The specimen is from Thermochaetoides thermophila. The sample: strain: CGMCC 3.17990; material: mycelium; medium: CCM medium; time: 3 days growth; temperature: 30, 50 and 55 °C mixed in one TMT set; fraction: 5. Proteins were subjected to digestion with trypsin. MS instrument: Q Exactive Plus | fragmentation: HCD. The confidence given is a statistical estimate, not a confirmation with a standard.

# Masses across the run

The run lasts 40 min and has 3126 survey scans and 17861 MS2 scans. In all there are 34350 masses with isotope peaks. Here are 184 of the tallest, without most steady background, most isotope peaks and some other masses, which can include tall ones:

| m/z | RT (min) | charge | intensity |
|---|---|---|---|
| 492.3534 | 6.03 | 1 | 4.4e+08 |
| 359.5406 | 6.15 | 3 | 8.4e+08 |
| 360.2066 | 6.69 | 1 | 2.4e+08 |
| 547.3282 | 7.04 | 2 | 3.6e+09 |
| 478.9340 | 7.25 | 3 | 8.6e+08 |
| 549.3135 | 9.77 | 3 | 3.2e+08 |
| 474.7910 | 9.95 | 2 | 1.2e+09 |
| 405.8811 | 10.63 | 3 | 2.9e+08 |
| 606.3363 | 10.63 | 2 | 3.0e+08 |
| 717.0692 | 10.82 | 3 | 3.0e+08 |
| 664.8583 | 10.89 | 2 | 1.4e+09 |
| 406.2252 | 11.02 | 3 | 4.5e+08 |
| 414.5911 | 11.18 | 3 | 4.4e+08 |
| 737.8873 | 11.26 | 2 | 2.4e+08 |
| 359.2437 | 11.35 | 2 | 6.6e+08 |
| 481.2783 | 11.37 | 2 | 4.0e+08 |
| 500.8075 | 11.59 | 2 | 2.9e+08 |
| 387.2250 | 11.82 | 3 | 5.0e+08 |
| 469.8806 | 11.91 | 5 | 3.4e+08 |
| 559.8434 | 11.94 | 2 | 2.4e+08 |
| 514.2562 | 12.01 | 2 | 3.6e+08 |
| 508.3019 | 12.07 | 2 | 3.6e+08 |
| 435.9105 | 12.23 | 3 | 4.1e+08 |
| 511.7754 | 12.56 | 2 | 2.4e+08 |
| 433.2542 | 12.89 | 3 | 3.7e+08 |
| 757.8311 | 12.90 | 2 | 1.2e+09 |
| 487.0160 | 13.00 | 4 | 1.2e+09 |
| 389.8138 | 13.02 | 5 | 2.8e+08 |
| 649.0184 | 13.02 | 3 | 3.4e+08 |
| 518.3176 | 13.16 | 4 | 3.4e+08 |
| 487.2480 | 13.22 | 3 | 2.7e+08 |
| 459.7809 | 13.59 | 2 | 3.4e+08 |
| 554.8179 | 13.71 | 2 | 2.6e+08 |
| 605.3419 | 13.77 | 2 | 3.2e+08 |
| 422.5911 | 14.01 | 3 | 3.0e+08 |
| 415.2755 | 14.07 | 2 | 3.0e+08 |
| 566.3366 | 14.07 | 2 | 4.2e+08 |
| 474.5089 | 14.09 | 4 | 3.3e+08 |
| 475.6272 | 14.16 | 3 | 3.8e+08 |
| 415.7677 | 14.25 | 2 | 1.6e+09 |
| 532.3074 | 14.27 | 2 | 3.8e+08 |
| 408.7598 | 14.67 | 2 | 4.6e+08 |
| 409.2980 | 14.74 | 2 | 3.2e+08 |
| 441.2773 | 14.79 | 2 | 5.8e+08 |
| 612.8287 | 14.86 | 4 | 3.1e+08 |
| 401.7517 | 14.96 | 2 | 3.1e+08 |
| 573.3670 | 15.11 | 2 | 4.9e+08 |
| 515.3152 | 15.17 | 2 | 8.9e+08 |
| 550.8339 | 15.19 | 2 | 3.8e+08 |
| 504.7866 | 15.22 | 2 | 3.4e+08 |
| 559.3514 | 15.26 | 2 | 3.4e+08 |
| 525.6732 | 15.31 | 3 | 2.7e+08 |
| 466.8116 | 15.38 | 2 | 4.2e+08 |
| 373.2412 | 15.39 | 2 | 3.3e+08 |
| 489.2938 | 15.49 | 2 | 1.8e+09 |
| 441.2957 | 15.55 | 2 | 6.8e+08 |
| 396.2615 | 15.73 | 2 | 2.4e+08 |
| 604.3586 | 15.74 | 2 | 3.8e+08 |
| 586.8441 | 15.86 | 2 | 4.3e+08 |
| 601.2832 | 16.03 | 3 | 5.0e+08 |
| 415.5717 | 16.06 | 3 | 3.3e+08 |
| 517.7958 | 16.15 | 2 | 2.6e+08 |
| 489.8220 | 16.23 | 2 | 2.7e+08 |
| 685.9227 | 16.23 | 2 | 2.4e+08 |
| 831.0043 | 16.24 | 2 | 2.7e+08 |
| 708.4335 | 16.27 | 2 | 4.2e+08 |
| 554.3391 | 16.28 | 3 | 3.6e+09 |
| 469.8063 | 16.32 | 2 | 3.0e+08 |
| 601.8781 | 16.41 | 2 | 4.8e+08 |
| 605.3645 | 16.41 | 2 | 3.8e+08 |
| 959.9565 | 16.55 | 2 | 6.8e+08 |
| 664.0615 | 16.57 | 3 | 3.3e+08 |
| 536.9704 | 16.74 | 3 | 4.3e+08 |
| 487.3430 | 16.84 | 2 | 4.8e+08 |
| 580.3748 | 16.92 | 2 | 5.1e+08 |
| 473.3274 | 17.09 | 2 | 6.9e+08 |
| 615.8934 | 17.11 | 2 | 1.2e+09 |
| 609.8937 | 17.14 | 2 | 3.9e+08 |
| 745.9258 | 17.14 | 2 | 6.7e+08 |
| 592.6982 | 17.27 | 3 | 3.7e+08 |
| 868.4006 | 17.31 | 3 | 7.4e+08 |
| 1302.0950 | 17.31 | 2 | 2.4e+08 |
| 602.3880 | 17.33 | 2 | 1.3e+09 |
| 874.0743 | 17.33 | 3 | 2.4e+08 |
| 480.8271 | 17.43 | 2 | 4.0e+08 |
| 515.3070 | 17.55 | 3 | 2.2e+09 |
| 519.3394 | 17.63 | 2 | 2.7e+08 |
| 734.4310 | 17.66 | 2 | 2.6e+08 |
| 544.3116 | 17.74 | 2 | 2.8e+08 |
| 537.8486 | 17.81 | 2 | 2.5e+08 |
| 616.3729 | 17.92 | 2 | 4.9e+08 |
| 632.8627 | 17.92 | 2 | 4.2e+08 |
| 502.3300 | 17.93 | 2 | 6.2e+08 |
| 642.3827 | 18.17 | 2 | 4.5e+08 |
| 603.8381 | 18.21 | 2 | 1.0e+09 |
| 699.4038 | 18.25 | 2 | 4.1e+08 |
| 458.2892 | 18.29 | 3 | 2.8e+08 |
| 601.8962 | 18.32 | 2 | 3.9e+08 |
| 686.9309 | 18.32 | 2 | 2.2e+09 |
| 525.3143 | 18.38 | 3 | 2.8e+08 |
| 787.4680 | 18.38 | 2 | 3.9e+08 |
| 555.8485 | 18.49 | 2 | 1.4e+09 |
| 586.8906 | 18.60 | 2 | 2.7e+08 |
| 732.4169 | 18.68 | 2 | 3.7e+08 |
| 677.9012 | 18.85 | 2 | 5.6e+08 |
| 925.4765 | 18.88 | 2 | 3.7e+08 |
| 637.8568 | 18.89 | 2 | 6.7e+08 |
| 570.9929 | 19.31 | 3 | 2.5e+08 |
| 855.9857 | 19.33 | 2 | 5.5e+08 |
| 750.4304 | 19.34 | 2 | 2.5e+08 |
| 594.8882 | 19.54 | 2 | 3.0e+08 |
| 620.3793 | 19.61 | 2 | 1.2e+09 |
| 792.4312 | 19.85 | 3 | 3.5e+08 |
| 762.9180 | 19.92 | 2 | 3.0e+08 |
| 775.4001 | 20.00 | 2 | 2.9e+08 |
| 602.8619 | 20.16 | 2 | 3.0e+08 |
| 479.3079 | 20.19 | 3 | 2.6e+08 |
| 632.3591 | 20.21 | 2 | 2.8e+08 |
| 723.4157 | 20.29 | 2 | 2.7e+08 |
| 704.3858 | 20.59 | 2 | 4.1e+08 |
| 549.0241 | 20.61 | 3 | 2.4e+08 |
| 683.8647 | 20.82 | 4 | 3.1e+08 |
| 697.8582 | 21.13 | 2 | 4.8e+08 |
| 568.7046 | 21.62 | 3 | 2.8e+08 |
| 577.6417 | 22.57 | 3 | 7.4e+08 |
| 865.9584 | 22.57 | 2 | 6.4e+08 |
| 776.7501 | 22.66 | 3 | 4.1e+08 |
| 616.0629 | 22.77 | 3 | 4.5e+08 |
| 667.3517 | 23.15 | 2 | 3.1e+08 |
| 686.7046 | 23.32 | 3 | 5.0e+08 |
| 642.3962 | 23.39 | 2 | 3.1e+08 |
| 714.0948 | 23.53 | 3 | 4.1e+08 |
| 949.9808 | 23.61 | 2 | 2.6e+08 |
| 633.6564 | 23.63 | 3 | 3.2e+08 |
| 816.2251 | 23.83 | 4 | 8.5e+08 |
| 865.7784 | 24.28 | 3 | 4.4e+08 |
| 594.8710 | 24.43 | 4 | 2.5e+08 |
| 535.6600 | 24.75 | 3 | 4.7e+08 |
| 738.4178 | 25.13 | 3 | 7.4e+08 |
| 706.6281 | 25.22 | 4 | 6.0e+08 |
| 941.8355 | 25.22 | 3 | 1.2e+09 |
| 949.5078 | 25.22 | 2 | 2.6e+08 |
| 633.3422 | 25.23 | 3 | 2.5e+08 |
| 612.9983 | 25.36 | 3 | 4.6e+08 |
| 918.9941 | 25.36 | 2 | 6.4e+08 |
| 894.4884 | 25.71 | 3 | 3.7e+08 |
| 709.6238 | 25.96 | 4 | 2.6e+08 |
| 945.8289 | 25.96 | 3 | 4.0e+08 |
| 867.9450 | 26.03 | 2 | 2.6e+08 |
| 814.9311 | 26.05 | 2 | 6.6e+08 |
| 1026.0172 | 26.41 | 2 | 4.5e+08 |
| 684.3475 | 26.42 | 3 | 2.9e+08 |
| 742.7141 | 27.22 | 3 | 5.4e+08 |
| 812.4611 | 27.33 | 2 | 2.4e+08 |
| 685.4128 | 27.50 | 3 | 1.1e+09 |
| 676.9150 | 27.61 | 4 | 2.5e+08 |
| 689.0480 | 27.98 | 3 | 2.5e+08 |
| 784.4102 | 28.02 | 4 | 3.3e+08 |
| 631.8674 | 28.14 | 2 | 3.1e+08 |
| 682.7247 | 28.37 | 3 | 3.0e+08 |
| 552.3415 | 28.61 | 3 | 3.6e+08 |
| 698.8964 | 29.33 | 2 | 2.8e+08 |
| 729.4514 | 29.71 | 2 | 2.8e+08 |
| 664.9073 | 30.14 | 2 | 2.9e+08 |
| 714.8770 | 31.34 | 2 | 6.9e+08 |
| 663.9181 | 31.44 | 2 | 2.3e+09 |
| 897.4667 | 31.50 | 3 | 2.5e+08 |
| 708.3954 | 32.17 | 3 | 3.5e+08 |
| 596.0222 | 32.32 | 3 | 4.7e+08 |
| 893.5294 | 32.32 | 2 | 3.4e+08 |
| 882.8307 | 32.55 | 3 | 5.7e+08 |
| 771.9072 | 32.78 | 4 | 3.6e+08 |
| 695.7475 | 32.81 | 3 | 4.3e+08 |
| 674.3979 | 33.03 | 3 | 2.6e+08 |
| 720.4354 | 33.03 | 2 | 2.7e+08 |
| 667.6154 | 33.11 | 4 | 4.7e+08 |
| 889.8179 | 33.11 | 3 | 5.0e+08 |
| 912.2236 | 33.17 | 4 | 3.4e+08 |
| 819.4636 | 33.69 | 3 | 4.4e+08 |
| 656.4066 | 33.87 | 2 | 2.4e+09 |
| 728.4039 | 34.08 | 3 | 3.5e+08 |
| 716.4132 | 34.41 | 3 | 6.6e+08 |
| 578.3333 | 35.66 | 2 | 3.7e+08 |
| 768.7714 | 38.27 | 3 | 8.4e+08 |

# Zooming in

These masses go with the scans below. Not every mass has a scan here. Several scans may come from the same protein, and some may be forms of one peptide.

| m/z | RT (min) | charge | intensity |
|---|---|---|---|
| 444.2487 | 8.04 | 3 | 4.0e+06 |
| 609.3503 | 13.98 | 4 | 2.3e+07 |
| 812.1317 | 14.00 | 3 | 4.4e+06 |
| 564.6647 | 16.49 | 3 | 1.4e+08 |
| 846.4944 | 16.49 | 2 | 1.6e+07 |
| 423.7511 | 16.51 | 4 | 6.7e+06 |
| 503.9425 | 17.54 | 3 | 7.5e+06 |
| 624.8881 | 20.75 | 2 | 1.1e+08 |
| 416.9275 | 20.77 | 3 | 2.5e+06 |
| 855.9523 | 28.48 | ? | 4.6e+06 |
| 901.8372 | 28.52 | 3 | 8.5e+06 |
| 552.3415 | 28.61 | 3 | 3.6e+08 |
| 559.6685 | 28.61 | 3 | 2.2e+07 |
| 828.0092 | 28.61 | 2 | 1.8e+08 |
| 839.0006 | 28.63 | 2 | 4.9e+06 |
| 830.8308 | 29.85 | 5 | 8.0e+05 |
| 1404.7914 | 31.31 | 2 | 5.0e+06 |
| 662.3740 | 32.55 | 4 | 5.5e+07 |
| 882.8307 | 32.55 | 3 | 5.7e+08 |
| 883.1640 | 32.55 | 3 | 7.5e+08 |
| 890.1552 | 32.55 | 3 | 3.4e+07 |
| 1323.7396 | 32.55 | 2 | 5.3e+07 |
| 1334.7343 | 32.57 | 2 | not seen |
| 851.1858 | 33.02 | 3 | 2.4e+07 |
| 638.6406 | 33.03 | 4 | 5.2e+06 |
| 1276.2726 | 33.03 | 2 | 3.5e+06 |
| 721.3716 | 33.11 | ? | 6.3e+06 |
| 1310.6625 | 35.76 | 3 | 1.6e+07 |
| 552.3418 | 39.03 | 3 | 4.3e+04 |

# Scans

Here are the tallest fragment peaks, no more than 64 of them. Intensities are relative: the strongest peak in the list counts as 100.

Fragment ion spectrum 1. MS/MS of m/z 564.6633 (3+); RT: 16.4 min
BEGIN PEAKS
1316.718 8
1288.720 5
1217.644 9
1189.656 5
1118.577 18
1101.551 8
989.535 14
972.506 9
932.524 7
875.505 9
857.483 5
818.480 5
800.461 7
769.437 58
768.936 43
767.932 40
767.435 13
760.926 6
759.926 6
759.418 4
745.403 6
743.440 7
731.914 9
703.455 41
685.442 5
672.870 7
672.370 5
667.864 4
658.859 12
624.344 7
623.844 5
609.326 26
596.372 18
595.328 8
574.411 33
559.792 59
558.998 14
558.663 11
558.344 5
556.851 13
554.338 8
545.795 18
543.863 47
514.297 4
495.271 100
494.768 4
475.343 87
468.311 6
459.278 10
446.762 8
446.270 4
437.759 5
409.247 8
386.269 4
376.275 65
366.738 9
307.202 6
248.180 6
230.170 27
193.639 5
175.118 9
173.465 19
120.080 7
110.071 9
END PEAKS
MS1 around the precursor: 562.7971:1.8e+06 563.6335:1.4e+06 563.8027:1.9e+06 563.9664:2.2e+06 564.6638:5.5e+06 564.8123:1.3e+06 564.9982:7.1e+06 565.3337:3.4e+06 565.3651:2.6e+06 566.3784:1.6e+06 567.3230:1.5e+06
Best hit: [TMT6plex]-RVQFGGDEVVK[TMT6plex]
Assignment confidence: 0.99
Other candidates: nothing close
From: Malate dehydrogenase (CTHT_0070260, G0SHJ7, Chaetomium thermophilum)
Annotation:
mz,ion
376.28,y1
475.34,y2
574.41,y3
703.46,y4
818.48,y5
875.51,y6
932.52,y7
386.27,b1
193.64,b1++
307.20,b3++
409.25,b5++
437.76,b6++
989.54,b7
495.27,b7++
1118.58,b8
559.79,b8++
1217.64,b9
609.33,b9++
1316.72,b10
658.86,b10++
685.44,y4-H2O
595.33,y9-H2O++
468.31,b2-NH3
596.37,b3-NH3
743.44,b4-NH3
800.46,b5-NH3
857.48,b6-NH3
972.51,b7-NH3
1101.55,b8-NH3
1189.66,a9
1288.72,a10
558.66,p-H2O+++
120.08,imm F
230.17,cleaved tag
559.00,p-H2O+++ iso1

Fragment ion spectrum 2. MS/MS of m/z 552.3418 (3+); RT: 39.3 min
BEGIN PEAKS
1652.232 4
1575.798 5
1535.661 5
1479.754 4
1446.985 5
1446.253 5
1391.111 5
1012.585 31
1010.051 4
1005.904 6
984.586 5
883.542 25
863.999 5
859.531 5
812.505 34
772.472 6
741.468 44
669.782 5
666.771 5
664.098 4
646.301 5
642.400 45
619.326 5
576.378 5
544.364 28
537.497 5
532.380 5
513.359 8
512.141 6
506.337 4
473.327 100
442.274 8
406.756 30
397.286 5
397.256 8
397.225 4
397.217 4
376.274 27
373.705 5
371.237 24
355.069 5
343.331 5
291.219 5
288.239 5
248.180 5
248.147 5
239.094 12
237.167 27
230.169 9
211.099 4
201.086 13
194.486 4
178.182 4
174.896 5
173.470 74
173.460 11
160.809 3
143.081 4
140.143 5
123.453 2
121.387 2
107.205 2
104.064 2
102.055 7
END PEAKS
Best hit: [TMT6plex]-GLIEVAAEVAPK[TMT6plex]
Assignment confidence: 0.99
Other candidates: nothing close
From: Malate dehydrogenase (CTHT_0070260, G0SHJ7, Chaetomium thermophilum)
Annotation:
mz,ion
376.27,y1
473.33,y2
237.17,y2++
544.36,y3
772.47,y5
513.36,b3
642.40,b4
741.47,b5
812.51,b6
883.54,b7
1012.59,b8
984.59,a8
143.08,internal-AA
201.09,internal-AE
102.06,imm E
230.17,cleaved tag

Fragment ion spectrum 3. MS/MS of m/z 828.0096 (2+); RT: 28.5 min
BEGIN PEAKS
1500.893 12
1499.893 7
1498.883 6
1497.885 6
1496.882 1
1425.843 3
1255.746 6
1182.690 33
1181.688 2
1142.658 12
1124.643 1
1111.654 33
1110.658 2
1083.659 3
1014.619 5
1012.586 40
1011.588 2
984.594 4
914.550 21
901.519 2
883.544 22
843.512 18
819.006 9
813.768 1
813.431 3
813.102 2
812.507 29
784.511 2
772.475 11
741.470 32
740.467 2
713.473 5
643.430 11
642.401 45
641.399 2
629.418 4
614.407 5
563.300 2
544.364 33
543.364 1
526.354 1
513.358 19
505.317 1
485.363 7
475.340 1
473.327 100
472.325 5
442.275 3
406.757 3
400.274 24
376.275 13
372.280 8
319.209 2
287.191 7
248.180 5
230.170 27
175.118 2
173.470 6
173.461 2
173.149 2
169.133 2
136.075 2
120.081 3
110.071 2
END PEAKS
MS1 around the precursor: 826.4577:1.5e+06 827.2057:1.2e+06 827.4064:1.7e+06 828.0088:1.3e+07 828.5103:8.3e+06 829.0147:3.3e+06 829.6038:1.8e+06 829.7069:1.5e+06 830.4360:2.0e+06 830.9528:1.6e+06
The same neutral mass as scan 2, at another charge, but 11 min earlier. Shared peaks include scan 2's b5, b6, b7, b8, y1, y2, y3 and y5.
Best hit: [TMT6plex]-GLIEVAAEVAPK[TMT6plex]
Assignment confidence: 0.99
Other candidates: nothing close
From: Malate dehydrogenase (CTHT_0070260, G0SHJ7, Chaetomium thermophilum)
Annotation:
mz,ion
376.28,y1
473.33,y2
544.36,y3
643.43,y4
772.48,y5
843.51,y6
914.55,y7
1142.66,y9
1255.75,y10
287.19,b1
400.27,b2
513.36,b3
642.40,b4
741.47,b5
812.51,b6
883.54,b7
1012.59,b8
1111.65,b9
1182.69,b10
526.35,y3-H2O
1124.64,y9-H2O
372.28,a2
485.36,a3
614.41,a4
713.47,a5
784.51,a6
984.59,a8
1083.66,a9
819.01,p-H2O++
230.17,cleaved tag

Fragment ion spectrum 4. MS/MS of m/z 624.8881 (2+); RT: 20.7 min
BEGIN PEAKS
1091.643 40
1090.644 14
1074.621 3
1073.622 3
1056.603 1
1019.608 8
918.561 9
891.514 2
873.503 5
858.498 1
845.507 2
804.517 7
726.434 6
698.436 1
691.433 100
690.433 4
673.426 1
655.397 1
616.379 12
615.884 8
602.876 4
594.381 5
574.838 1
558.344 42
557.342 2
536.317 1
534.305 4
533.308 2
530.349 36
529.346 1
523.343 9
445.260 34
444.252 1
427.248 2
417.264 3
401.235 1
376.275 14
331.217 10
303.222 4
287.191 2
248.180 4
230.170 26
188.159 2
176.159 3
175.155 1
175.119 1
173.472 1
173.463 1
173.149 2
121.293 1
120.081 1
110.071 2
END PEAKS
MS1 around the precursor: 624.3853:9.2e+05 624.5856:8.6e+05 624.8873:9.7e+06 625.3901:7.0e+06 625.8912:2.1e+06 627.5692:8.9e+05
Best hit: [TMT6plex]-TNIPAFK[TMT6plex]
Assignment confidence: 0.99
Other candidates: nothing close
From: Sorting nexin-3 (CTHT_0011560, G0S0X3, Chaetomium thermophilum)
Annotation:
mz,ion
376.28,y1
523.34,y2
594.38,y3
691.43,y4
804.52,y5
918.56,y6
331.22,b1
445.26,b2
558.34,b3
655.40,b4
726.43,b5
873.50,b6
673.43,y4-H2O
427.25,b2-H2O
303.22,a1
417.26,a2
530.35,a3
698.44,a5
845.51,a6
615.88,p-H2O++
616.38,p-NH3++
120.08,imm F
230.17,cleaved tag

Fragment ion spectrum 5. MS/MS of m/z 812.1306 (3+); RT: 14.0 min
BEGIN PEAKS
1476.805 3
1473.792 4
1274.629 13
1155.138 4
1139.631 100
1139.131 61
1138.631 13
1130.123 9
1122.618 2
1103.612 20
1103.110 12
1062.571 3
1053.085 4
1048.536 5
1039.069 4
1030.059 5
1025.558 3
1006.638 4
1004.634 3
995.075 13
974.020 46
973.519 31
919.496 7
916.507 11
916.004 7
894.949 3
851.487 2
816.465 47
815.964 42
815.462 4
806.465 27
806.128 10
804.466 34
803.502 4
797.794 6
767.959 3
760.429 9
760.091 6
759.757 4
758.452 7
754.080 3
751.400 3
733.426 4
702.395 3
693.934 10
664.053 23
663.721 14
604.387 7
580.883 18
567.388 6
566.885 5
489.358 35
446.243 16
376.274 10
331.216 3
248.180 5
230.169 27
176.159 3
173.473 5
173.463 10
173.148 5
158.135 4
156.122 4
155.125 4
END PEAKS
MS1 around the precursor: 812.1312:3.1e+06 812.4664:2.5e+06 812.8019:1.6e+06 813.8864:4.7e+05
Best hit: [TMT6plex]-TDK[TMT6plex]K[TMT6plex]PEEDAEDLK[TMT6plex]
Assignment confidence: 0.99
Other candidates: nothing close
From: H/ACA ribonucleoprotein complex subunit 2 (CTHT_0063460, G0SEE5, Chaetomium thermophilum)
Annotation:
mz,ion
376.27,y1
489.36,y2
604.39,y3
733.43,y4
804.47,y5
919.50,y6
1048.54,y7
1274.63,y9
995.08,y11++
663.72,y11+++
331.22,b1
446.24,b2
803.50,b3
580.88,b4++
693.93,b6++
758.45,b7++
815.96,b8++
851.49,b9++
916.00,b10++
973.52,b11++
1030.06,b12++
806.13,p-H2O+++
806.47,p-NH3+++
230.17,cleaved tag
664.05,y11+++ iso1
816.47,b8++ iso1
916.51,b10++ iso1
974.02,b11++ iso1

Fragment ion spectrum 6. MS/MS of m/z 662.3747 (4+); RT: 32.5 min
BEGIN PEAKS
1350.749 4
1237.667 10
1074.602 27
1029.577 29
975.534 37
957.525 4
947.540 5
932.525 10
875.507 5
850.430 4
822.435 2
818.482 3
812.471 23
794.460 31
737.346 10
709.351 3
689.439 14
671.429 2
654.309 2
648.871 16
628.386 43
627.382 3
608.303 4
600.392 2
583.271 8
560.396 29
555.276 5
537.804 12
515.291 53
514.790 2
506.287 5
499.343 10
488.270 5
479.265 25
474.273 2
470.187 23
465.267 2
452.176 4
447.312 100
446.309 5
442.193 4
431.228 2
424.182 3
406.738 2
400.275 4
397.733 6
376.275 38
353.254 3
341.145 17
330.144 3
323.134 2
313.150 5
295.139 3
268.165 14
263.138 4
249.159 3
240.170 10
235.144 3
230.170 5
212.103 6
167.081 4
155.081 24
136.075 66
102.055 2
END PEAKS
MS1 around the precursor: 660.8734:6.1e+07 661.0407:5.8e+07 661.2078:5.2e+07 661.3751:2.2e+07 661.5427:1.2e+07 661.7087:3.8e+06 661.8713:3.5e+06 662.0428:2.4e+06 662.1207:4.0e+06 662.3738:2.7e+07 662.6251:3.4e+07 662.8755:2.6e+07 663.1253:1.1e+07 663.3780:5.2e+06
Best hit: [TMT6plex]-GLVEPSYVYLPGIPGGEEIAK[TMT6plex]
Assignment confidence: 0.99
Other candidates: nothing close
From: Malate dehydrogenase (CTHT_0070260, G0SHJ7, Chaetomium thermophilum)
Annotation:
mz,ion
376.28,y1
447.31,y2
560.40,y3
689.44,y4
818.48,y5
875.51,y6
932.53,y7
1029.58,y8
515.29,y8++
648.87,y11++
400.28,b2
499.34,b3
628.39,b4
812.47,b6
975.53,b7
1074.60,b8
1237.67,b9
1350.75,b10
671.43,y4-H2O
506.29,y8-H2O++
794.46,b6-H2O
957.53,b7-H2O
600.39,a4
947.54,a7
155.08,internal-PG
212.10,internal-PGG
235.14,internal-YV-CO
263.14,internal-YV
268.17,internal-LPG
341.15,internal-PGGE
431.23,internal-YLPG
470.19,internal-PGGEE
479.27,internal-PGIPGG
583.27,internal-PGGEEI
102.06,imm E
136.08,imm Y
230.17,cleaved tag

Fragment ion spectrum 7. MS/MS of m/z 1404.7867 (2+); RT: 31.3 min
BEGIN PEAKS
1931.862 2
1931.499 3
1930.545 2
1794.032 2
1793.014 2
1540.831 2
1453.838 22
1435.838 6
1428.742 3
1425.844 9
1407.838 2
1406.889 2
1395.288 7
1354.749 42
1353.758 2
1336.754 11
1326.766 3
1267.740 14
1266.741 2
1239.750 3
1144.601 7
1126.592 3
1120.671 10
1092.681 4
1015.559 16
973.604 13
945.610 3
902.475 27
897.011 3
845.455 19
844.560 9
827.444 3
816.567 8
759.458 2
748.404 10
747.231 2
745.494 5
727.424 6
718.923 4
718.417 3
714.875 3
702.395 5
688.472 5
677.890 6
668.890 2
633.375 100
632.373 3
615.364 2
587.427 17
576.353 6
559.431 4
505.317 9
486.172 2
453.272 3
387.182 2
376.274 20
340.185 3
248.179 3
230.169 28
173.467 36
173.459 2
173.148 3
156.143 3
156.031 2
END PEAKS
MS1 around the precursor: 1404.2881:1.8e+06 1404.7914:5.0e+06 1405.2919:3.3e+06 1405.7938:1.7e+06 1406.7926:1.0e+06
Best hit: [TMT6plex]-K[TMT6plex]TGVEFFSVPIELGPN[Deamidated]GAEK[TMT6plex] at M+1
Assignment confidence: 0.90
Other candidates: nothing close
From: Malate dehydrogenase (CTHT_0070260, G0SHJ7, Chaetomium thermophilum)
Annotation:
mz,ion
376.27,y1
505.32,y2
576.35,y3
633.38,y4
748.40,y5
845.46,y6
902.48,y7
1015.56,y8
1144.60,y9
1540.83,y13
587.43,b1
688.47,b2
745.49,b3
844.56,b4
973.60,b5
1120.67,b6
1267.74,b7
1453.84,b9
1793.01,b12
897.01,b12++
615.36,y4-H2O
827.44,y6-H2O
1126.59,y9-H2O
1336.75,b8-H2O
1435.84,b9-H2O
559.43,a1
816.57,a4
945.61,a5
1092.68,a6
1239.75,a7
1425.84,a9
1395.29,p-H2O++
340.19,internal-PIE
453.27,internal-PIEL
230.17,cleaved tag
1794.03,b12 iso1

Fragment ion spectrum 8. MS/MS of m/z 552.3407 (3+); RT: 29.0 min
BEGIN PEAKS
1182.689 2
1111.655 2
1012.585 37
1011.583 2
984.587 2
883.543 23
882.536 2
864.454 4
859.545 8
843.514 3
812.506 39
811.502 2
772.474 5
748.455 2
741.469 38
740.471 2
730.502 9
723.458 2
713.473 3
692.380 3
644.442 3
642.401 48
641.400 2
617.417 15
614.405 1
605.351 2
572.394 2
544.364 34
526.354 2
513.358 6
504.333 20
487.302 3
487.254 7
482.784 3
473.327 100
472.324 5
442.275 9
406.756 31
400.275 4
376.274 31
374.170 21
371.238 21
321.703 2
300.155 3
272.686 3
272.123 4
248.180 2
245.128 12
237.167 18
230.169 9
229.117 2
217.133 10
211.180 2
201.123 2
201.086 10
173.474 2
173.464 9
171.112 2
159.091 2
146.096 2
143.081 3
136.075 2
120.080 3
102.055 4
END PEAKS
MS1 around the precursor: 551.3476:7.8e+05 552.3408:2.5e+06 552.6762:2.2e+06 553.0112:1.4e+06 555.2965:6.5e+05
The same precursor as scan 2, but 10 min earlier. The peaks in common include scan 2's b6, b7, b8, y1, y2, y2++, y3 and y5.
Best hit: [TMT6plex]-GLIEVAAEVAPK[TMT6plex]
Assignment confidence: 0.99
Other candidates: nothing close
From: Malate dehydrogenase (CTHT_0070260, G0SHJ7, Chaetomium thermophilum)
Annotation:
mz,ion
376.27,y1
473.33,y2
237.17,y2++
544.36,y3
272.69,y3++
772.47,y5
843.51,y6
400.28,b2
513.36,b3
642.40,b4
741.47,b5
812.51,b6
883.54,b7
1012.59,b8
1111.66,b9
1182.69,b10
526.35,y3-H2O
723.46,b5-H2O
614.41,a4
713.47,a5
984.59,a8
143.08,internal-AA
171.11,internal-VA
201.09,internal-AE
201.12,internal-EV-CO
229.12,internal-EV
272.12,internal-AAE
300.16,internal-EVA
102.06,imm E
230.17,cleaved tag

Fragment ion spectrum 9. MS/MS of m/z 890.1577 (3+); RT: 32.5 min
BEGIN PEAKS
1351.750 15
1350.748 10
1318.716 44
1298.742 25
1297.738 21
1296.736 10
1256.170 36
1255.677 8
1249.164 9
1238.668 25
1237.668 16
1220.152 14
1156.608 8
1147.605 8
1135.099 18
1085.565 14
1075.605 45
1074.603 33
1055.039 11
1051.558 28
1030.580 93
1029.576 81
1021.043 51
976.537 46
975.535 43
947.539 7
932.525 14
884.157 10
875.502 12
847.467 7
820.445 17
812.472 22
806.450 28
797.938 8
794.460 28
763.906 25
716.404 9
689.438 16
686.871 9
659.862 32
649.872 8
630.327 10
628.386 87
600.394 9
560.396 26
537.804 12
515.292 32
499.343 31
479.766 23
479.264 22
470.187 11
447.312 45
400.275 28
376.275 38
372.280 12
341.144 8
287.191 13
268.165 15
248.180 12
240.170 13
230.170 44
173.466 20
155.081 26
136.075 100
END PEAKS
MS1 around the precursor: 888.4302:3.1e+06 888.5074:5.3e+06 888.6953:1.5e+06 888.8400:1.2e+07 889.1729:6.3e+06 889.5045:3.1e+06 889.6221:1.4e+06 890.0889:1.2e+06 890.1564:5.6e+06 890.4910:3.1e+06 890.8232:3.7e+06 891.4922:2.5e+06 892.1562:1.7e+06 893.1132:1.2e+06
Best hit: unidentified

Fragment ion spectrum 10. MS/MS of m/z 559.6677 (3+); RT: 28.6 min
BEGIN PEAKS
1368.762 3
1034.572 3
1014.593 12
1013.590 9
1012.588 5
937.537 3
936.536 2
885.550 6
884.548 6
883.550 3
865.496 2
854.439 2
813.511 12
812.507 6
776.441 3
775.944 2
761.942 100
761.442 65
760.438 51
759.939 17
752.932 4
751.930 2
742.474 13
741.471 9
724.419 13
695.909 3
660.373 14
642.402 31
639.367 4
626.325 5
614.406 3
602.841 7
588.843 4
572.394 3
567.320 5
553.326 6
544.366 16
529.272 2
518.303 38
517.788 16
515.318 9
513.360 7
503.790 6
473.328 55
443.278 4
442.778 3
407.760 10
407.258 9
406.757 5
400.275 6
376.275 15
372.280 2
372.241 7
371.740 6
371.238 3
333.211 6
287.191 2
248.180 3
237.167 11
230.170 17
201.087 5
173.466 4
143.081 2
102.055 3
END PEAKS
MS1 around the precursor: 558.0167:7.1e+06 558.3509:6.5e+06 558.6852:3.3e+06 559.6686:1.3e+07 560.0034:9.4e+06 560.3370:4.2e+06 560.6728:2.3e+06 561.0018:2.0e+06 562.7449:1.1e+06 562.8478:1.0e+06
Against scan 3, the neutral mass is about 21.98 Da heavier. Shared peaks include scan 3's b3, b4, b5, b6, b7, y1, y2 and y3. Moved by the same mass: that scan's b8 to 1034.57, y6 to 865.50, y7 to 936.54.
Best hit: [TMT6plex]-GLIEVAAEVAPK[TMT6plex] plus a sodium ion in place of a proton (+21.982 Da), site not determined
Assignment confidence: 0.90
Other candidates: nothing close
From: Malate dehydrogenase (CTHT_0070260, G0SHJ7, Chaetomium thermophilum)
Annotation:
mz,ion
376.28,y1
473.33,y2
237.17,y2++
544.37,y3
865.50,y6
936.54,y7
518.30,y8++
639.37,y10++
695.91,y11++
287.19,b1
400.28,b2
513.36,b3
642.40,b4
741.47,b5
812.51,b6
883.55,b7
1034.57,b8
776.44,y5-H2O
372.28,a2
614.41,a4
102.06,imm E
230.17,cleaved tag

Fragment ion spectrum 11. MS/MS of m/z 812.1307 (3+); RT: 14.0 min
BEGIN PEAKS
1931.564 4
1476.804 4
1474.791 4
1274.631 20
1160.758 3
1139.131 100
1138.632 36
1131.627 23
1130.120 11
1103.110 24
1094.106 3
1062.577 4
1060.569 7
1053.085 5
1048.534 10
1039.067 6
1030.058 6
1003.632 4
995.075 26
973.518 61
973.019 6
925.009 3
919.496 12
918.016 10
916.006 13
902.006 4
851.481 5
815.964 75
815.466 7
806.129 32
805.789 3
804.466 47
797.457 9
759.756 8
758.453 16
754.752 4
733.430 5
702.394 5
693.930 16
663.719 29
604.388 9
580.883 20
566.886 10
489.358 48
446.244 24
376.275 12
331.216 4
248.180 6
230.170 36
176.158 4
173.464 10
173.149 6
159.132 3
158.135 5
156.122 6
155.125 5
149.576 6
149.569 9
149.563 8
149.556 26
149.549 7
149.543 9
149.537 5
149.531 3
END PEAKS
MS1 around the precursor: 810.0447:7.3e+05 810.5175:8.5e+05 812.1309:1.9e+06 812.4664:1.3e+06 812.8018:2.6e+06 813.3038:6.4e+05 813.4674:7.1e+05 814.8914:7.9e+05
Same precursor as scan 5 and at about the same time. The peaks in common include that scan's y3, y4, y5, y6, y7, y9, y11++ and y11+++.
Best hit: [TMT6plex]-TDK[TMT6plex]K[TMT6plex]PEEDAEDLK[TMT6plex]
Assignment confidence: 0.99
Other candidates: nothing close
From: H/ACA ribonucleoprotein complex subunit 2 (CTHT_0063460, G0SEE5, Chaetomium thermophilum)
Annotation:
mz,ion
376.28,y1
489.36,y2
604.39,y3
733.43,y4
804.47,y5
919.50,y6
1048.53,y7
1274.63,y9
995.08,y11++
663.72,y11+++
331.22,b1
446.24,b2
1160.76,b4
580.88,b4++
693.93,b6++
758.45,b7++
815.96,b8++
851.48,b9++
916.01,b10++
973.52,b11++
1030.06,b12++
806.13,p-H2O+++
230.17,cleaved tag

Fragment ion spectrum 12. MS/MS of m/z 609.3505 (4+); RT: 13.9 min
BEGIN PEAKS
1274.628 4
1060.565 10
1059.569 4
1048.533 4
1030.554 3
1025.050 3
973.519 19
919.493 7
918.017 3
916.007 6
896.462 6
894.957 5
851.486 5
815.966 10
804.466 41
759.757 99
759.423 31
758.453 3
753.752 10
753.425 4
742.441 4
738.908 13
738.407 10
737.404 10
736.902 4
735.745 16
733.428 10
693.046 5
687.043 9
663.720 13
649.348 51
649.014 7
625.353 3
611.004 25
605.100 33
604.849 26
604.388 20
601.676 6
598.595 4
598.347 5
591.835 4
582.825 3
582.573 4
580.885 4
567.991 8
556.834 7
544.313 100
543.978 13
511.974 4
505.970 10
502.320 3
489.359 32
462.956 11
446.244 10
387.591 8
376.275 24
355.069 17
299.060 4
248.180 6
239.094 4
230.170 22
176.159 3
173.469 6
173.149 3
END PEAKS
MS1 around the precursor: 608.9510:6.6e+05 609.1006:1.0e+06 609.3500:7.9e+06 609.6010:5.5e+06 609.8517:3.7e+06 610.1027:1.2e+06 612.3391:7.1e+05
The same neutral mass as scan 11, at another charge and at about the same time. The peaks in common include that scan's y2, y3, y4, y5, y6, y7, y9 and y11+++.
Best hit: [TMT6plex]-TDK[TMT6plex]K[TMT6plex]PEEDAEDLK[TMT6plex]
Assignment confidence: 0.99
Other candidates: nothing close
From: H/ACA ribonucleoprotein complex subunit 2 (CTHT_0063460, G0SEE5, Chaetomium thermophilum)
Annotation:
mz,ion
376.28,y1
489.36,y2
604.39,y3
733.43,y4
804.47,y5
919.49,y6
1048.53,y7
1274.63,y9
663.72,y11+++
446.24,b2
580.89,b4++
387.59,b4+++
462.96,b6+++
758.45,b7++
505.97,b7+++
815.97,b8++
544.31,b8+++
851.49,b9++
567.99,b9+++
916.01,b10++
611.00,b10+++
973.52,b11++
649.35,b11+++
687.04,b12+++
604.85,p-H2O++++
605.10,p-NH3++++
230.17,cleaved tag

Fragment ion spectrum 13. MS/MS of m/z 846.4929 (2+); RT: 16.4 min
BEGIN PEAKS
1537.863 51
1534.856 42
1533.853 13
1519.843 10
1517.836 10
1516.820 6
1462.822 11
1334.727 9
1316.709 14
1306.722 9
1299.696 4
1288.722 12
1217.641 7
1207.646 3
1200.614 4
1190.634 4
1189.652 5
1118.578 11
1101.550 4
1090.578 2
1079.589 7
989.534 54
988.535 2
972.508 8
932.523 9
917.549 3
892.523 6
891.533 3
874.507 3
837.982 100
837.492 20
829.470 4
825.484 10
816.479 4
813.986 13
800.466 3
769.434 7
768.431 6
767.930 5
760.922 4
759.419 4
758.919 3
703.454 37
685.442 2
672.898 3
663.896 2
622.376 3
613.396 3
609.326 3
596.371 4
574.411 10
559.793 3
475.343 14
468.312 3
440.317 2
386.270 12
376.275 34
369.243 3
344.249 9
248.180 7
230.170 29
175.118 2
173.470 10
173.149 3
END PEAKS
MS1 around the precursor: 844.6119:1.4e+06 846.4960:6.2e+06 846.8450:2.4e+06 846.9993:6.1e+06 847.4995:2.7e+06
The same neutral mass as scan 1, at another charge and at about the same time. The peaks in common include that scan's b9, b9++, b10, y1, y2, y3, y4 and y7.
Best hit: [TMT6plex]-RVQFGGDEVVK[TMT6plex]
Assignment confidence: 0.99
Other candidates: nothing close
From: Malate dehydrogenase (CTHT_0070260, G0SHJ7, Chaetomium thermophilum)
Annotation:
mz,ion
376.28,y1
475.34,y2
574.41,y3
703.45,y4
932.52,y7
1079.59,y8
1207.65,y9
1306.72,y10
386.27,b1
613.40,b3
874.51,b6
989.53,b7
1118.58,b8
559.79,b8++
1217.64,b9
609.33,b9++
1316.71,b10
685.44,y4-H2O
468.31,b2-NH3
596.37,b3-NH3
800.47,b5-NH3
972.51,b7-NH3
1101.55,b8-NH3
1200.61,b9-NH3
1299.70,b10-NH3
1090.58,a8
1189.65,a9
1288.72,a10
837.49,p-H2O++
837.98,p-NH3++
230.17,cleaved tag

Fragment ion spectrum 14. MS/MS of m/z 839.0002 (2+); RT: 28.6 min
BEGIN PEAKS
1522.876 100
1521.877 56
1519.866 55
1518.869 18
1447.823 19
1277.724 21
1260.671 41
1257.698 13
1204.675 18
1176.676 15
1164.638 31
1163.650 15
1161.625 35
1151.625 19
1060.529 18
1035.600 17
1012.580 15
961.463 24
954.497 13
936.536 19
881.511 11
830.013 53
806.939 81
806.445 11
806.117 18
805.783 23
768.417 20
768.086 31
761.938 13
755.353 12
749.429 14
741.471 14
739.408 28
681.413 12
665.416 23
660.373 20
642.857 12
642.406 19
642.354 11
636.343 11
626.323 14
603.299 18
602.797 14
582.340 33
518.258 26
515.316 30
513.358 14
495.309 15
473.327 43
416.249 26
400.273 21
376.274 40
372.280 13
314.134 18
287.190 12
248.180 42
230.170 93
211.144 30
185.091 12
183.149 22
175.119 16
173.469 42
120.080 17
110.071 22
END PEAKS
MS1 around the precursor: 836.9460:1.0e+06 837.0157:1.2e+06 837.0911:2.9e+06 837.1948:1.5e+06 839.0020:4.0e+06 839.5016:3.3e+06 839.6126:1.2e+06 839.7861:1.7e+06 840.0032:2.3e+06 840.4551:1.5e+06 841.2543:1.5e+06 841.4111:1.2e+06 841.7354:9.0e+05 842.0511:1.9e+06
Same neutral mass and time as scan 10, whose b2, b3, b4, b5, y2 and y7 are here too. So it is probably the same peptide, though this scan can't settle it alone.
Best hit: no peptide assigned

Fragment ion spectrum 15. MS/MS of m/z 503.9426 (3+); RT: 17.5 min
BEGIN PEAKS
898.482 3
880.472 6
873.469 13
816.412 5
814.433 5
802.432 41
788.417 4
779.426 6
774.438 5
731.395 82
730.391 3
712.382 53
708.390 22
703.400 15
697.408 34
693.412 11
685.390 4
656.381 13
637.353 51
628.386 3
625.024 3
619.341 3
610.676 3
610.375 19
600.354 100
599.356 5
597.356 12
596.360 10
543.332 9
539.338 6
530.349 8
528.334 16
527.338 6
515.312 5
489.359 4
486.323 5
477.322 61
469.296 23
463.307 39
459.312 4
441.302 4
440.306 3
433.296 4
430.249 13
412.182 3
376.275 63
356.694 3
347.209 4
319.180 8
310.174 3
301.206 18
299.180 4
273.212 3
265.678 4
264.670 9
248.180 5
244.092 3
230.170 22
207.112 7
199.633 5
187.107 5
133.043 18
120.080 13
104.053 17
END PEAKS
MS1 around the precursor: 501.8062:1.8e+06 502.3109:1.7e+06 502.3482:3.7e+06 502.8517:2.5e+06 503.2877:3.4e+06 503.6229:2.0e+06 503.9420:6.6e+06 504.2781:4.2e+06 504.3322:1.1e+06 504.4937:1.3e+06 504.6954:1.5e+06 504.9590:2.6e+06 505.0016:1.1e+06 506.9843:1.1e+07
Best hit: [TMT6plex]-AELGMAAC[Carbamidomethyl]TK[TMT6plex]
Assignment confidence: 0.99
Other candidates: nothing close
From: H/ACA ribonucleoprotein complex subunit 2 (CTHT_0063460, G0SEE5, Chaetomium thermophilum)
Annotation:
mz,ion
376.28,y1
477.32,y2
637.35,y3
319.18,y3++
708.39,y4
779.43,y5
301.21,b1
430.25,b2
543.33,b3
600.35,b4
731.40,b5
802.43,b6
873.47,b7
459.31,y2-H2O
619.34,y3-H2O
310.17,y3-H2O++
273.21,a1
703.40,a5
774.44,a6
104.05,imm M
133.04,imm C(cam)
230.17,cleaved tag

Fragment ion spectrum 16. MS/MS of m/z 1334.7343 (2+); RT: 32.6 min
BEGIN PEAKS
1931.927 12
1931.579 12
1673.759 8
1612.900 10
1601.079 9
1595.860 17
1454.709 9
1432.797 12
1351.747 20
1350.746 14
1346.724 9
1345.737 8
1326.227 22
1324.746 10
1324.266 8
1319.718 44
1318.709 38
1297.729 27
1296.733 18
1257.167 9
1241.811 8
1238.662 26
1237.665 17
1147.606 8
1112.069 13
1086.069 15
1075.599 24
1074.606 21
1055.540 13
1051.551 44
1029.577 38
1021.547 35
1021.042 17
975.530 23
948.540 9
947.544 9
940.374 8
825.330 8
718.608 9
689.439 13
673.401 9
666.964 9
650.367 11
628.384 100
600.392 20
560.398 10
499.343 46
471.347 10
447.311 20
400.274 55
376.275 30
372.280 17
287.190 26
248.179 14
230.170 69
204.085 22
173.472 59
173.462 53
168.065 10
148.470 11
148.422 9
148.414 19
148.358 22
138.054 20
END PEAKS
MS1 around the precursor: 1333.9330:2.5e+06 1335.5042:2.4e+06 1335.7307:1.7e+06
Compared with scan 6, the neutral mass is about 21.98 Da heavier. The peaks in common include scan 6's b7, b8, b9, b10, y1, y2, y3 and y4. Shifted by that mass: that scan's y8 to 1051.55.
Best hit: [TMT6plex]-GLVEPSYVYLPGIPGGEEIAK[TMT6plex] with a sodium ion in place of a proton (+21.982 Da); the site is not settled
Assignment confidence: 0.90
Other candidates: nothing close
From: Malate dehydrogenase (CTHT_0070260, G0SHJ7, Chaetomium thermophilum)
Annotation:
mz,ion
376.28,y1
447.31,y2
560.40,y3
689.44,y4
1051.55,y8
1318.71,y11
1021.04,y17++
287.19,b1
400.27,b2
499.34,b3
628.38,b4
975.53,b7
1074.61,b8
1237.67,b9
1350.75,b10
1147.61,y9-NH3
372.28,a2
471.35,a3
600.39,a4
1326.23,p-NH3++
230.17,cleaved tag
1021.55,y17++ iso1
1319.72,y11 iso1
1351.75,b10 iso1

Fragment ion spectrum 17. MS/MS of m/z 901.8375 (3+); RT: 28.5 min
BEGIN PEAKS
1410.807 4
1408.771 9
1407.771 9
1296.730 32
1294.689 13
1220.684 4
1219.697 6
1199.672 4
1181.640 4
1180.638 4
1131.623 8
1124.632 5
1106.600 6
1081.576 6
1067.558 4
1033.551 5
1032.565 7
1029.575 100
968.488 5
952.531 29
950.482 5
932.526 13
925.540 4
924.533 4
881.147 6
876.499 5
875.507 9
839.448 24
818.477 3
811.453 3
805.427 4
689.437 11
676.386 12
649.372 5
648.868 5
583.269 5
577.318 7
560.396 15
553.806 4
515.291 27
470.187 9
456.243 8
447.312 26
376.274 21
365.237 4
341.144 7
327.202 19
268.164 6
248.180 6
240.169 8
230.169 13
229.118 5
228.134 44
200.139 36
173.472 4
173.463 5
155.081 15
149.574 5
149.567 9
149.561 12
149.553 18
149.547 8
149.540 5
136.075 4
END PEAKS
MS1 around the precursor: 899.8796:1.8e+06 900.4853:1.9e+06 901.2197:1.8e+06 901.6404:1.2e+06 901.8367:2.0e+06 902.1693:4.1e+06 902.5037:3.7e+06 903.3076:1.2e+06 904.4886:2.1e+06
Against scan 6, the neutral mass is about 57.02 Da heavier. The peaks in common include that scan's y3, y4, y5, y6, y7, y8, y8++ and y11++. Moved by the same mass: that scan's b7 to 1032.57, b8 to 1131.62, b9 to 1294.69, b10 to 1407.77.
Best hit: [TMT6plex]-GLVE[Carbamidomethyl]PSYVYLPGIPGGEEIAK[TMT6plex]
Assignment confidence: 0.65
Other candidates: nothing close
From: Malate dehydrogenase (CTHT_0070260, G0SHJ7, Chaetomium thermophilum), if the peptide is right
Annotation:
mz,ion
376.27,y1
447.31,y2
560.40,y3
689.44,y4
818.48,y5
875.51,y6
932.53,y7
1029.58,y8
515.29,y8++
1199.67,y10
1296.73,y11
648.87,y11++
1032.57,b7
1131.62,b8
1294.69,b9
1407.77,b10
155.08,internal-PG
268.16,internal-LPG
341.14,internal-PGGE
470.19,internal-PGGEE
583.27,internal-PGGEEI
136.08,imm Y
230.17,cleaved tag
649.37,y11++ iso1
1408.77,b10 iso1

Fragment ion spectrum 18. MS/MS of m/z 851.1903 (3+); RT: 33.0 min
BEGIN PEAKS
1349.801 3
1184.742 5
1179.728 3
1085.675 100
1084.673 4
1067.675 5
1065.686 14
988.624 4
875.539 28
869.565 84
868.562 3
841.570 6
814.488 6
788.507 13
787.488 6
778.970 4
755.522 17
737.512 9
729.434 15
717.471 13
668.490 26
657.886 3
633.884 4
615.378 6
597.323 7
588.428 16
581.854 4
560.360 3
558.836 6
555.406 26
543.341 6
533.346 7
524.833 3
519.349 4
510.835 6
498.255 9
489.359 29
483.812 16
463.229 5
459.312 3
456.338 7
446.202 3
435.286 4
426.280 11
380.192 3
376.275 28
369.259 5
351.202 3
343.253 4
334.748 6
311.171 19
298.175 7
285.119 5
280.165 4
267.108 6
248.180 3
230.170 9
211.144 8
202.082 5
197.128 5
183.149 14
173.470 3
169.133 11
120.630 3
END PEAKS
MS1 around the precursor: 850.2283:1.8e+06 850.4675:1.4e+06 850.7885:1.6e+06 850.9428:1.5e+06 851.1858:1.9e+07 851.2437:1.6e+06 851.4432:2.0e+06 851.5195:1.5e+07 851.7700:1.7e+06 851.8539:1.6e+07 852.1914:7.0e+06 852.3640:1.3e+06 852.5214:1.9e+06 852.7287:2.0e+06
Best hit: [TMT6plex]-ILVISNPVNSTVPISAEVLK[TMT6plex]
Assignment confidence: 0.90
Other candidates: nothing close
From: Malate dehydrogenase (CTHT_0070260, G0SHJ7, Chaetomium thermophilum)
Annotation:
mz,ion
376.28,y1
489.36,y2
588.43,y3
717.47,y4
788.51,y5
875.54,y6
988.62,y7
1085.68,y8
543.34,y8++
1184.74,y9
343.25,b1
456.34,b2
555.41,b3
668.49,b4
755.52,b5
869.57,b6
1065.69,b8
1179.73,b9
1067.68,y8-H2O
737.51,b5-H2O
1349.80,b11-H2O
841.57,a6
169.13,internal-PV-CO
183.15,internal-PI-CO
197.13,internal-PV
202.08,internal-SN
211.14,internal-PI
280.17,internal-TVP-H2O
298.18,internal-TVP
311.17,internal-NPV
498.26,internal-PISAE
597.32,internal-PISAEV
230.17,cleaved tag

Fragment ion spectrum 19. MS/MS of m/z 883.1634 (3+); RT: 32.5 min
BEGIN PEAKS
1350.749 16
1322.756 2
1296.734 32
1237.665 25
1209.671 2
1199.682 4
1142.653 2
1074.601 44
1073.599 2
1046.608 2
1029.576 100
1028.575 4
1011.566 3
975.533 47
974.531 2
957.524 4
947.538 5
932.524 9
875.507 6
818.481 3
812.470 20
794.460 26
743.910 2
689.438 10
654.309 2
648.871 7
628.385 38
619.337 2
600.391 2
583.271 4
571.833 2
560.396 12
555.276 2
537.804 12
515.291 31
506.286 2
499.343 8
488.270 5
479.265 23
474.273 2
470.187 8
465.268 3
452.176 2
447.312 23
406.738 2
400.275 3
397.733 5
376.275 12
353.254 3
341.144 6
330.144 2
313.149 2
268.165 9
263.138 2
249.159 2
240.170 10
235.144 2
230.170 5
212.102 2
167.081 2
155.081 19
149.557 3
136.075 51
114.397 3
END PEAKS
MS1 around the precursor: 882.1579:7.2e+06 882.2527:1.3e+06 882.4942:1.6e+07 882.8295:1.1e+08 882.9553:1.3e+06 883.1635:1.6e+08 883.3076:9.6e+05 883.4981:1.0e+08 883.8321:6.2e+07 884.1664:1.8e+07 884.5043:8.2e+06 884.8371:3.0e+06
Best hit: [TMT6plex]-GLVEPSYVYLPGIPGGEEIAK[TMT6plex] at M+1
Assignment confidence: 0.99
Other candidates: nothing close
From: Malate dehydrogenase (CTHT_0070260, G0SHJ7, Chaetomium thermophilum)
Annotation:
mz,ion
376.28,y1
447.31,y2
560.40,y3
689.44,y4
818.48,y5
875.51,y6
932.52,y7
1029.58,y8
515.29,y8++
1142.65,y9
571.83,y9++
1199.68,y10
1296.73,y11
648.87,y11++
400.28,b2
499.34,b3
628.39,b4
812.47,b6
975.53,b7
1074.60,b8
1237.67,b9
1350.75,b10
1011.57,y8-H2O
506.29,y8-H2O++
794.46,b6-H2O
957.52,b7-H2O
600.39,a4
947.54,a7
1046.61,a8
1209.67,a9
1322.76,a10
155.08,internal-PG
212.10,internal-PGG
235.14,internal-YV-CO
263.14,internal-YV
268.17,internal-LPG
341.14,internal-PGGE
470.19,internal-PGGEE
583.27,internal-PGGEEI
136.08,imm Y
230.17,cleaved tag

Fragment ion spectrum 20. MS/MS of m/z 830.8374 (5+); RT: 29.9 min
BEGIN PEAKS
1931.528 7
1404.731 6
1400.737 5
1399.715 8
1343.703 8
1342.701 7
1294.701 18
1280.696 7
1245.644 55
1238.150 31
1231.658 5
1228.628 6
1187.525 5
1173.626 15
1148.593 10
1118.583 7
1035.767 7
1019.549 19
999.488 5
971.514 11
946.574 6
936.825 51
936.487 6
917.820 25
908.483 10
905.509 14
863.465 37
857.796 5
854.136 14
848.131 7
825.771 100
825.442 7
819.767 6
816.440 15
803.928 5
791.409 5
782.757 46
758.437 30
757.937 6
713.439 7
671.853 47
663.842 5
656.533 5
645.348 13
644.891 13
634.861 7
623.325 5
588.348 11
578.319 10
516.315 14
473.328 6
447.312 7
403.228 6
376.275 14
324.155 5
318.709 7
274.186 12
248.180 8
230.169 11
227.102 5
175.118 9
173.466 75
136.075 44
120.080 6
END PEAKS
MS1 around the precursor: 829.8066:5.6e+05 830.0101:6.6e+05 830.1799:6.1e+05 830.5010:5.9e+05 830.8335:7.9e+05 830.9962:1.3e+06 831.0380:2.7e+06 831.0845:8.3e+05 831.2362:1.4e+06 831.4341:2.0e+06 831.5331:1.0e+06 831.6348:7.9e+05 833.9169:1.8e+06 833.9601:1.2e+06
Best hit: [TMT6plex]-LHRPIMPTLPESRPQTFDEIYGPPENFLEIEVR
Assignment confidence: 0.99
Other candidates: nothing close
From: Sorting nexin-3 (CTHT_0011560, G0S0X3, Chaetomium thermophilum)
Annotation:
mz,ion
175.12,y1
274.19,y2
403.23,y3
516.32,y4
645.35,y5
758.44,y6
905.51,y7
1019.55,y8
1148.59,y9
1245.64,y10
623.33,y10++
1342.70,y11
671.85,y11++
1399.72,y12
318.71,b3++
588.35,b8++
644.89,b9++
757.94,b11++
1173.63,b18++
782.76,b18+++
1238.15,b19++
825.77,b19+++
1294.70,b20++
863.47,b20+++
917.82,b21+++
1404.73,b22++
936.83,b22+++
1228.63,y10-NH3
227.10,internal-PE
324.16,internal-PPE
120.08,imm F
136.08,imm Y
230.17,cleaved tag
1343.70,y11 iso1

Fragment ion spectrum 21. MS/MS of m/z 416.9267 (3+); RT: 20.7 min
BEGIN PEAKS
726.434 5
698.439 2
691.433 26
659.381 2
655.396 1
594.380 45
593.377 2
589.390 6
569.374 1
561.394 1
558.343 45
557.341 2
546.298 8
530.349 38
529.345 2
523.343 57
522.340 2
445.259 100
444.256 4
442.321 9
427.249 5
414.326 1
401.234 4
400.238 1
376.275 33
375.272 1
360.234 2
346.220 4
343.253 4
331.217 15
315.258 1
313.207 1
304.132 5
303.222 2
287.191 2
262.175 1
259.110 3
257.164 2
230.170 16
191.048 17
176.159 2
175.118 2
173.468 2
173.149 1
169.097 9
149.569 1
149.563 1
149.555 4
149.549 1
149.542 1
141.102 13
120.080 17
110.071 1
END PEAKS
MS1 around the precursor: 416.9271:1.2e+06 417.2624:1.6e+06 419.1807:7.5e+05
The same neutral mass as scan 4, in a different charge state and at about the same time. Shared peaks include that scan's b2, b3, b4, b5, y1, y2, y3 and y4.
Best hit: [TMT6plex]-TNIPAFK[TMT6plex]
Assignment confidence: 0.99
Other candidates: nothing close
From: Sorting nexin-3 (CTHT_0011560, G0S0X3, Chaetomium thermophilum)
Annotation:
mz,ion
376.28,y1
523.34,y2
262.18,y2++
594.38,y3
691.43,y4
346.22,y4++
331.22,b1
445.26,b2
558.34,b3
655.40,b4
726.43,b5
427.25,b2-H2O
303.22,a1
530.35,a3
698.44,a5
141.10,internal-PA-CO
169.10,internal-PA
120.08,imm F
230.17,cleaved tag

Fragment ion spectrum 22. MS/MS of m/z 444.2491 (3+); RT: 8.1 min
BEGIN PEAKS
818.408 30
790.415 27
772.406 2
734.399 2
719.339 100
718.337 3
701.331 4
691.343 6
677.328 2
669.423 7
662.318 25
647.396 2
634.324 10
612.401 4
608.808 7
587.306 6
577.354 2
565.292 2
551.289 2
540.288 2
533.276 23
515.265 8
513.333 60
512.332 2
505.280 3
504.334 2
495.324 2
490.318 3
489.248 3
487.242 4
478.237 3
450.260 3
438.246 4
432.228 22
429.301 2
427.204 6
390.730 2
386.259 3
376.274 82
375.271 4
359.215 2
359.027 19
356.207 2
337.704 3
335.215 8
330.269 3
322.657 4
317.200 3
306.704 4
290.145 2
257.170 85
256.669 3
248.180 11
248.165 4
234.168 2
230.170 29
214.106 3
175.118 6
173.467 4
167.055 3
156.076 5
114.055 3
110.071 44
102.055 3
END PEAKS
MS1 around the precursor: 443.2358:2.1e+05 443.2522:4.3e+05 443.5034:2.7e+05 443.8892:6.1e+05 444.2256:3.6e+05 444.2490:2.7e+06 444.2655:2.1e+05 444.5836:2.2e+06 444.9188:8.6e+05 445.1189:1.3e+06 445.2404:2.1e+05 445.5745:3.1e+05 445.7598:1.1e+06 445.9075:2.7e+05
Best hit: [TMT6plex]-SDTEGVHK[TMT6plex]
Assignment confidence: 0.99
Other candidates: nothing close
From: H/ACA ribonucleoprotein complex subunit 2 (CTHT_0063460, G0SEE5, Chaetomium thermophilum)
Annotation:
mz,ion
376.27,y1
513.33,y2
257.17,y2++
612.40,y3
306.70,y3++
669.42,y4
335.22,y4++
450.26,y6++
317.20,b1
432.23,b2
533.28,b3
662.32,b4
719.34,b5
818.41,b6
478.24,b7++
495.32,y2-H2O
390.73,y5-H2O++
515.27,b3-H2O
701.33,b5-H2O
505.28,a3
634.32,a4
691.34,a5
790.42,a6
438.25,p-H2O+++
102.06,imm E
110.07,imm H
230.17,cleaved tag

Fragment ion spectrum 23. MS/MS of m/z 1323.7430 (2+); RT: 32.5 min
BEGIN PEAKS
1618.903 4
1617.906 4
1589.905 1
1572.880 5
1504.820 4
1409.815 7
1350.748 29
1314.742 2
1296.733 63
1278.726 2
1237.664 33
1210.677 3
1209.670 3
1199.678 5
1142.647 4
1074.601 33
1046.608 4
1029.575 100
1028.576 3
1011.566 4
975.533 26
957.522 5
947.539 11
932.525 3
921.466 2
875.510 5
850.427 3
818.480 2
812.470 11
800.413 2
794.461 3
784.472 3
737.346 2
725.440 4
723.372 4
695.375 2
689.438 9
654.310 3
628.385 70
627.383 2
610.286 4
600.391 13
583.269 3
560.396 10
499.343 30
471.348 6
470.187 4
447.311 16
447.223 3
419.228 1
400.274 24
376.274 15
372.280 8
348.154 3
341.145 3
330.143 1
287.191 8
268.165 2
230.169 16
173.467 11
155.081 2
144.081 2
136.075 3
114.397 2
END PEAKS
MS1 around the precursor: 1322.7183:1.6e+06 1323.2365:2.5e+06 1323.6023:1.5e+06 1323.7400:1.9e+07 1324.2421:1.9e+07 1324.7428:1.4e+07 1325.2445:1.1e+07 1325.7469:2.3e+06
Same neutral mass as scan 6, in a different charge state and at about the same time. Recurring here: that scan's b10, y1, y2, y3, y4, y5, y7 and y8.
Best hit: [TMT6plex]-GLVEPSYVYLPGIPGGEEIAK[TMT6plex]
Assignment confidence: 0.99
Other candidates: nothing close
From: Malate dehydrogenase (CTHT_0070260, G0SHJ7, Chaetomium thermophilum)
Annotation:
mz,ion
376.27,y1
447.31,y2
560.40,y3
689.44,y4
818.48,y5
932.53,y7
1029.58,y8
1199.68,y10
1296.73,y11
1409.82,y12
1572.88,y13
287.19,b1
400.27,b2
499.34,b3
628.39,b4
725.44,b5
812.47,b6
975.53,b7
1074.60,b8
1237.66,b9
1350.75,b10
1504.82,b12
1617.91,b13
1011.57,y8-H2O
1278.73,y11-H2O
794.46,b6-H2O
957.52,b7-H2O
372.28,a2
471.35,a3
600.39,a4
784.47,a6
947.54,a7
1046.61,a8
1209.67,a9
1589.91,a13
1314.74,p-H2O++
155.08,internal-PG
268.17,internal-LPG
330.14,internal-PSY-H2O
341.15,internal-PGGE
348.15,internal-PSY
447.22,internal-PSYV
470.19,internal-PGGEE
583.27,internal-PGGEEI
610.29,internal-PSYVY
723.37,internal-PSYVYL
136.08,imm Y
230.17,cleaved tag
1210.68,a9 iso1
1618.90,b13 iso1

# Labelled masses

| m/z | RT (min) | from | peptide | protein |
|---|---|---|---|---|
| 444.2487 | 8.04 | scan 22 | [TMT6plex]-SDTEGVHK[TMT6plex] | H/ACA ribonucleoprotein complex subunit 2 (G0SEE5) |
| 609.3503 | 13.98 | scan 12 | [TMT6plex]-TDK[TMT6plex]K[TMT6plex]PEEDAEDLK[TMT6plex] | H/ACA ribonucleoprotein complex subunit 2 (G0SEE5) |
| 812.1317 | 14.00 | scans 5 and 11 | [TMT6plex]-TDK[TMT6plex]K[TMT6plex]PEEDAEDLK[TMT6plex] | H/ACA ribonucleoprotein complex subunit 2 (G0SEE5) |
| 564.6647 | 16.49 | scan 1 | [TMT6plex]-RVQFGGDEVVK[TMT6plex] | Malate dehydrogenase (G0SHJ7) |
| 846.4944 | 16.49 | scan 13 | [TMT6plex]-RVQFGGDEVVK[TMT6plex] | Malate dehydrogenase (G0SHJ7) |
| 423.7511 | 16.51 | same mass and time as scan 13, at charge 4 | [TMT6plex]-RVQFGGDEVVK[TMT6plex] | Malate dehydrogenase (G0SHJ7) |
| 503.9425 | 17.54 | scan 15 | [TMT6plex]-AELGMAAC[Carbamidomethyl]TK[TMT6plex] | H/ACA ribonucleoprotein complex subunit 2 (G0SEE5) |
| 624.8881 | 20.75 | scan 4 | [TMT6plex]-TNIPAFK[TMT6plex] | Sorting nexin-3 (G0S0X3) |
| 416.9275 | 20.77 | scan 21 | [TMT6plex]-TNIPAFK[TMT6plex] | Sorting nexin-3 (G0S0X3) |
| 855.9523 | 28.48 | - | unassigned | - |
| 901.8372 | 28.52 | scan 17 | [TMT6plex]-GLVE[Carbamidomethyl]PSYVYLPGIPGGEEIAK[TMT6plex] (uncertain) | Malate dehydrogenase (G0SHJ7), if the peptide is right |
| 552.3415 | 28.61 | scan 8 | [TMT6plex]-GLIEVAAEVAPK[TMT6plex] | Malate dehydrogenase (G0SHJ7) |
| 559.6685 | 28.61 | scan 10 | [TMT6plex]-GLIEVAAEVAPK[TMT6plex] and a sodium ion in place of a proton (+21.982 Da), position not fixed by the fragments | Malate dehydrogenase (G0SHJ7) |
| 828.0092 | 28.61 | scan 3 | [TMT6plex]-GLIEVAAEVAPK[TMT6plex] | Malate dehydrogenase (G0SHJ7) |
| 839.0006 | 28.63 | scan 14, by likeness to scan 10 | [TMT6plex]-GLIEVAAEVAPK[TMT6plex], carrying a sodium ion in place of a proton (+21.982 Da) at an undetermined site | Malate dehydrogenase (G0SHJ7) |
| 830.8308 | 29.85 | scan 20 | [TMT6plex]-LHRPIMPTLPESRPQTFDEIYGPPENFLEIEVR | Sorting nexin-3 (G0S0X3) |
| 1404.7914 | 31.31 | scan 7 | [TMT6plex]-K[TMT6plex]TGVEFFSVPIELGPN[Deamidated]GAEK[TMT6plex] at M+1 | Malate dehydrogenase (G0SHJ7) |
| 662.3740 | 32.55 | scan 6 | [TMT6plex]-GLVEPSYVYLPGIPGGEEIAK[TMT6plex] | Malate dehydrogenase (G0SHJ7) |
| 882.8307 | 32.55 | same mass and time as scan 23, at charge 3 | [TMT6plex]-GLVEPSYVYLPGIPGGEEIAK[TMT6plex] | Malate dehydrogenase (G0SHJ7) |
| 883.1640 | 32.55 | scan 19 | [TMT6plex]-GLVEPSYVYLPGIPGGEEIAK[TMT6plex] at M+1 | Malate dehydrogenase (G0SHJ7) |
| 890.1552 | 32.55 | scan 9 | unassigned | - |
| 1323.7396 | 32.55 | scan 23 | [TMT6plex]-GLVEPSYVYLPGIPGGEEIAK[TMT6plex] | Malate dehydrogenase (G0SHJ7) |
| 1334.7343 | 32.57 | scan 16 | [TMT6plex]-GLVEPSYVYLPGIPGGEEIAK[TMT6plex] with a sodium ion in place of a proton (+21.982 Da) (unlocalised) | Malate dehydrogenase (G0SHJ7) |
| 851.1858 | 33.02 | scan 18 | [TMT6plex]-ILVISNPVNSTVPISAEVLK[TMT6plex] | Malate dehydrogenase (G0SHJ7) |
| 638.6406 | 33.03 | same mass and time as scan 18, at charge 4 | [TMT6plex]-ILVISNPVNSTVPISAEVLK[TMT6plex] | Malate dehydrogenase (G0SHJ7) |
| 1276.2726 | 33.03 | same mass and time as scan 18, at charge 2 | [TMT6plex]-ILVISNPVNSTVPISAEVLK[TMT6plex] | Malate dehydrogenase (G0SHJ7) |
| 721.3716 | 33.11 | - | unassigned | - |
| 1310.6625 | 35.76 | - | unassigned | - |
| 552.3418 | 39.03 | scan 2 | [TMT6plex]-GLIEVAAEVAPK[TMT6plex] | Malate dehydrogenase (G0SHJ7) |

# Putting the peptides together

- Scans 1, 2, 3, 6, 7, 8, 10, 13, 16, 18, 19 and 23: 5 peptides of Malate dehydrogenase (CTHT_0070260, G0SHJ7, Chaetomium thermophilum). These scans cover residues 101-112, 115-134, 208-218 and 250-290 of its 330 residues. Scan 17 may belong here too.
- Scans 4, 20 and 21: 2 peptides of Sorting nexin-3 (CTHT_0011560, G0S0X3, Chaetomium thermophilum). These scans cover residues 49-81 and 102-108 of its 195 residues.
- Scans 5, 11, 12, 15 and 22: 3 peptides of H/ACA ribonucleoprotein complex subunit 2 (CTHT_0063460, G0SEE5, Chaetomium thermophilum). These scans cover residues 46-53, 198-207 and 228-240 of its 287 residues.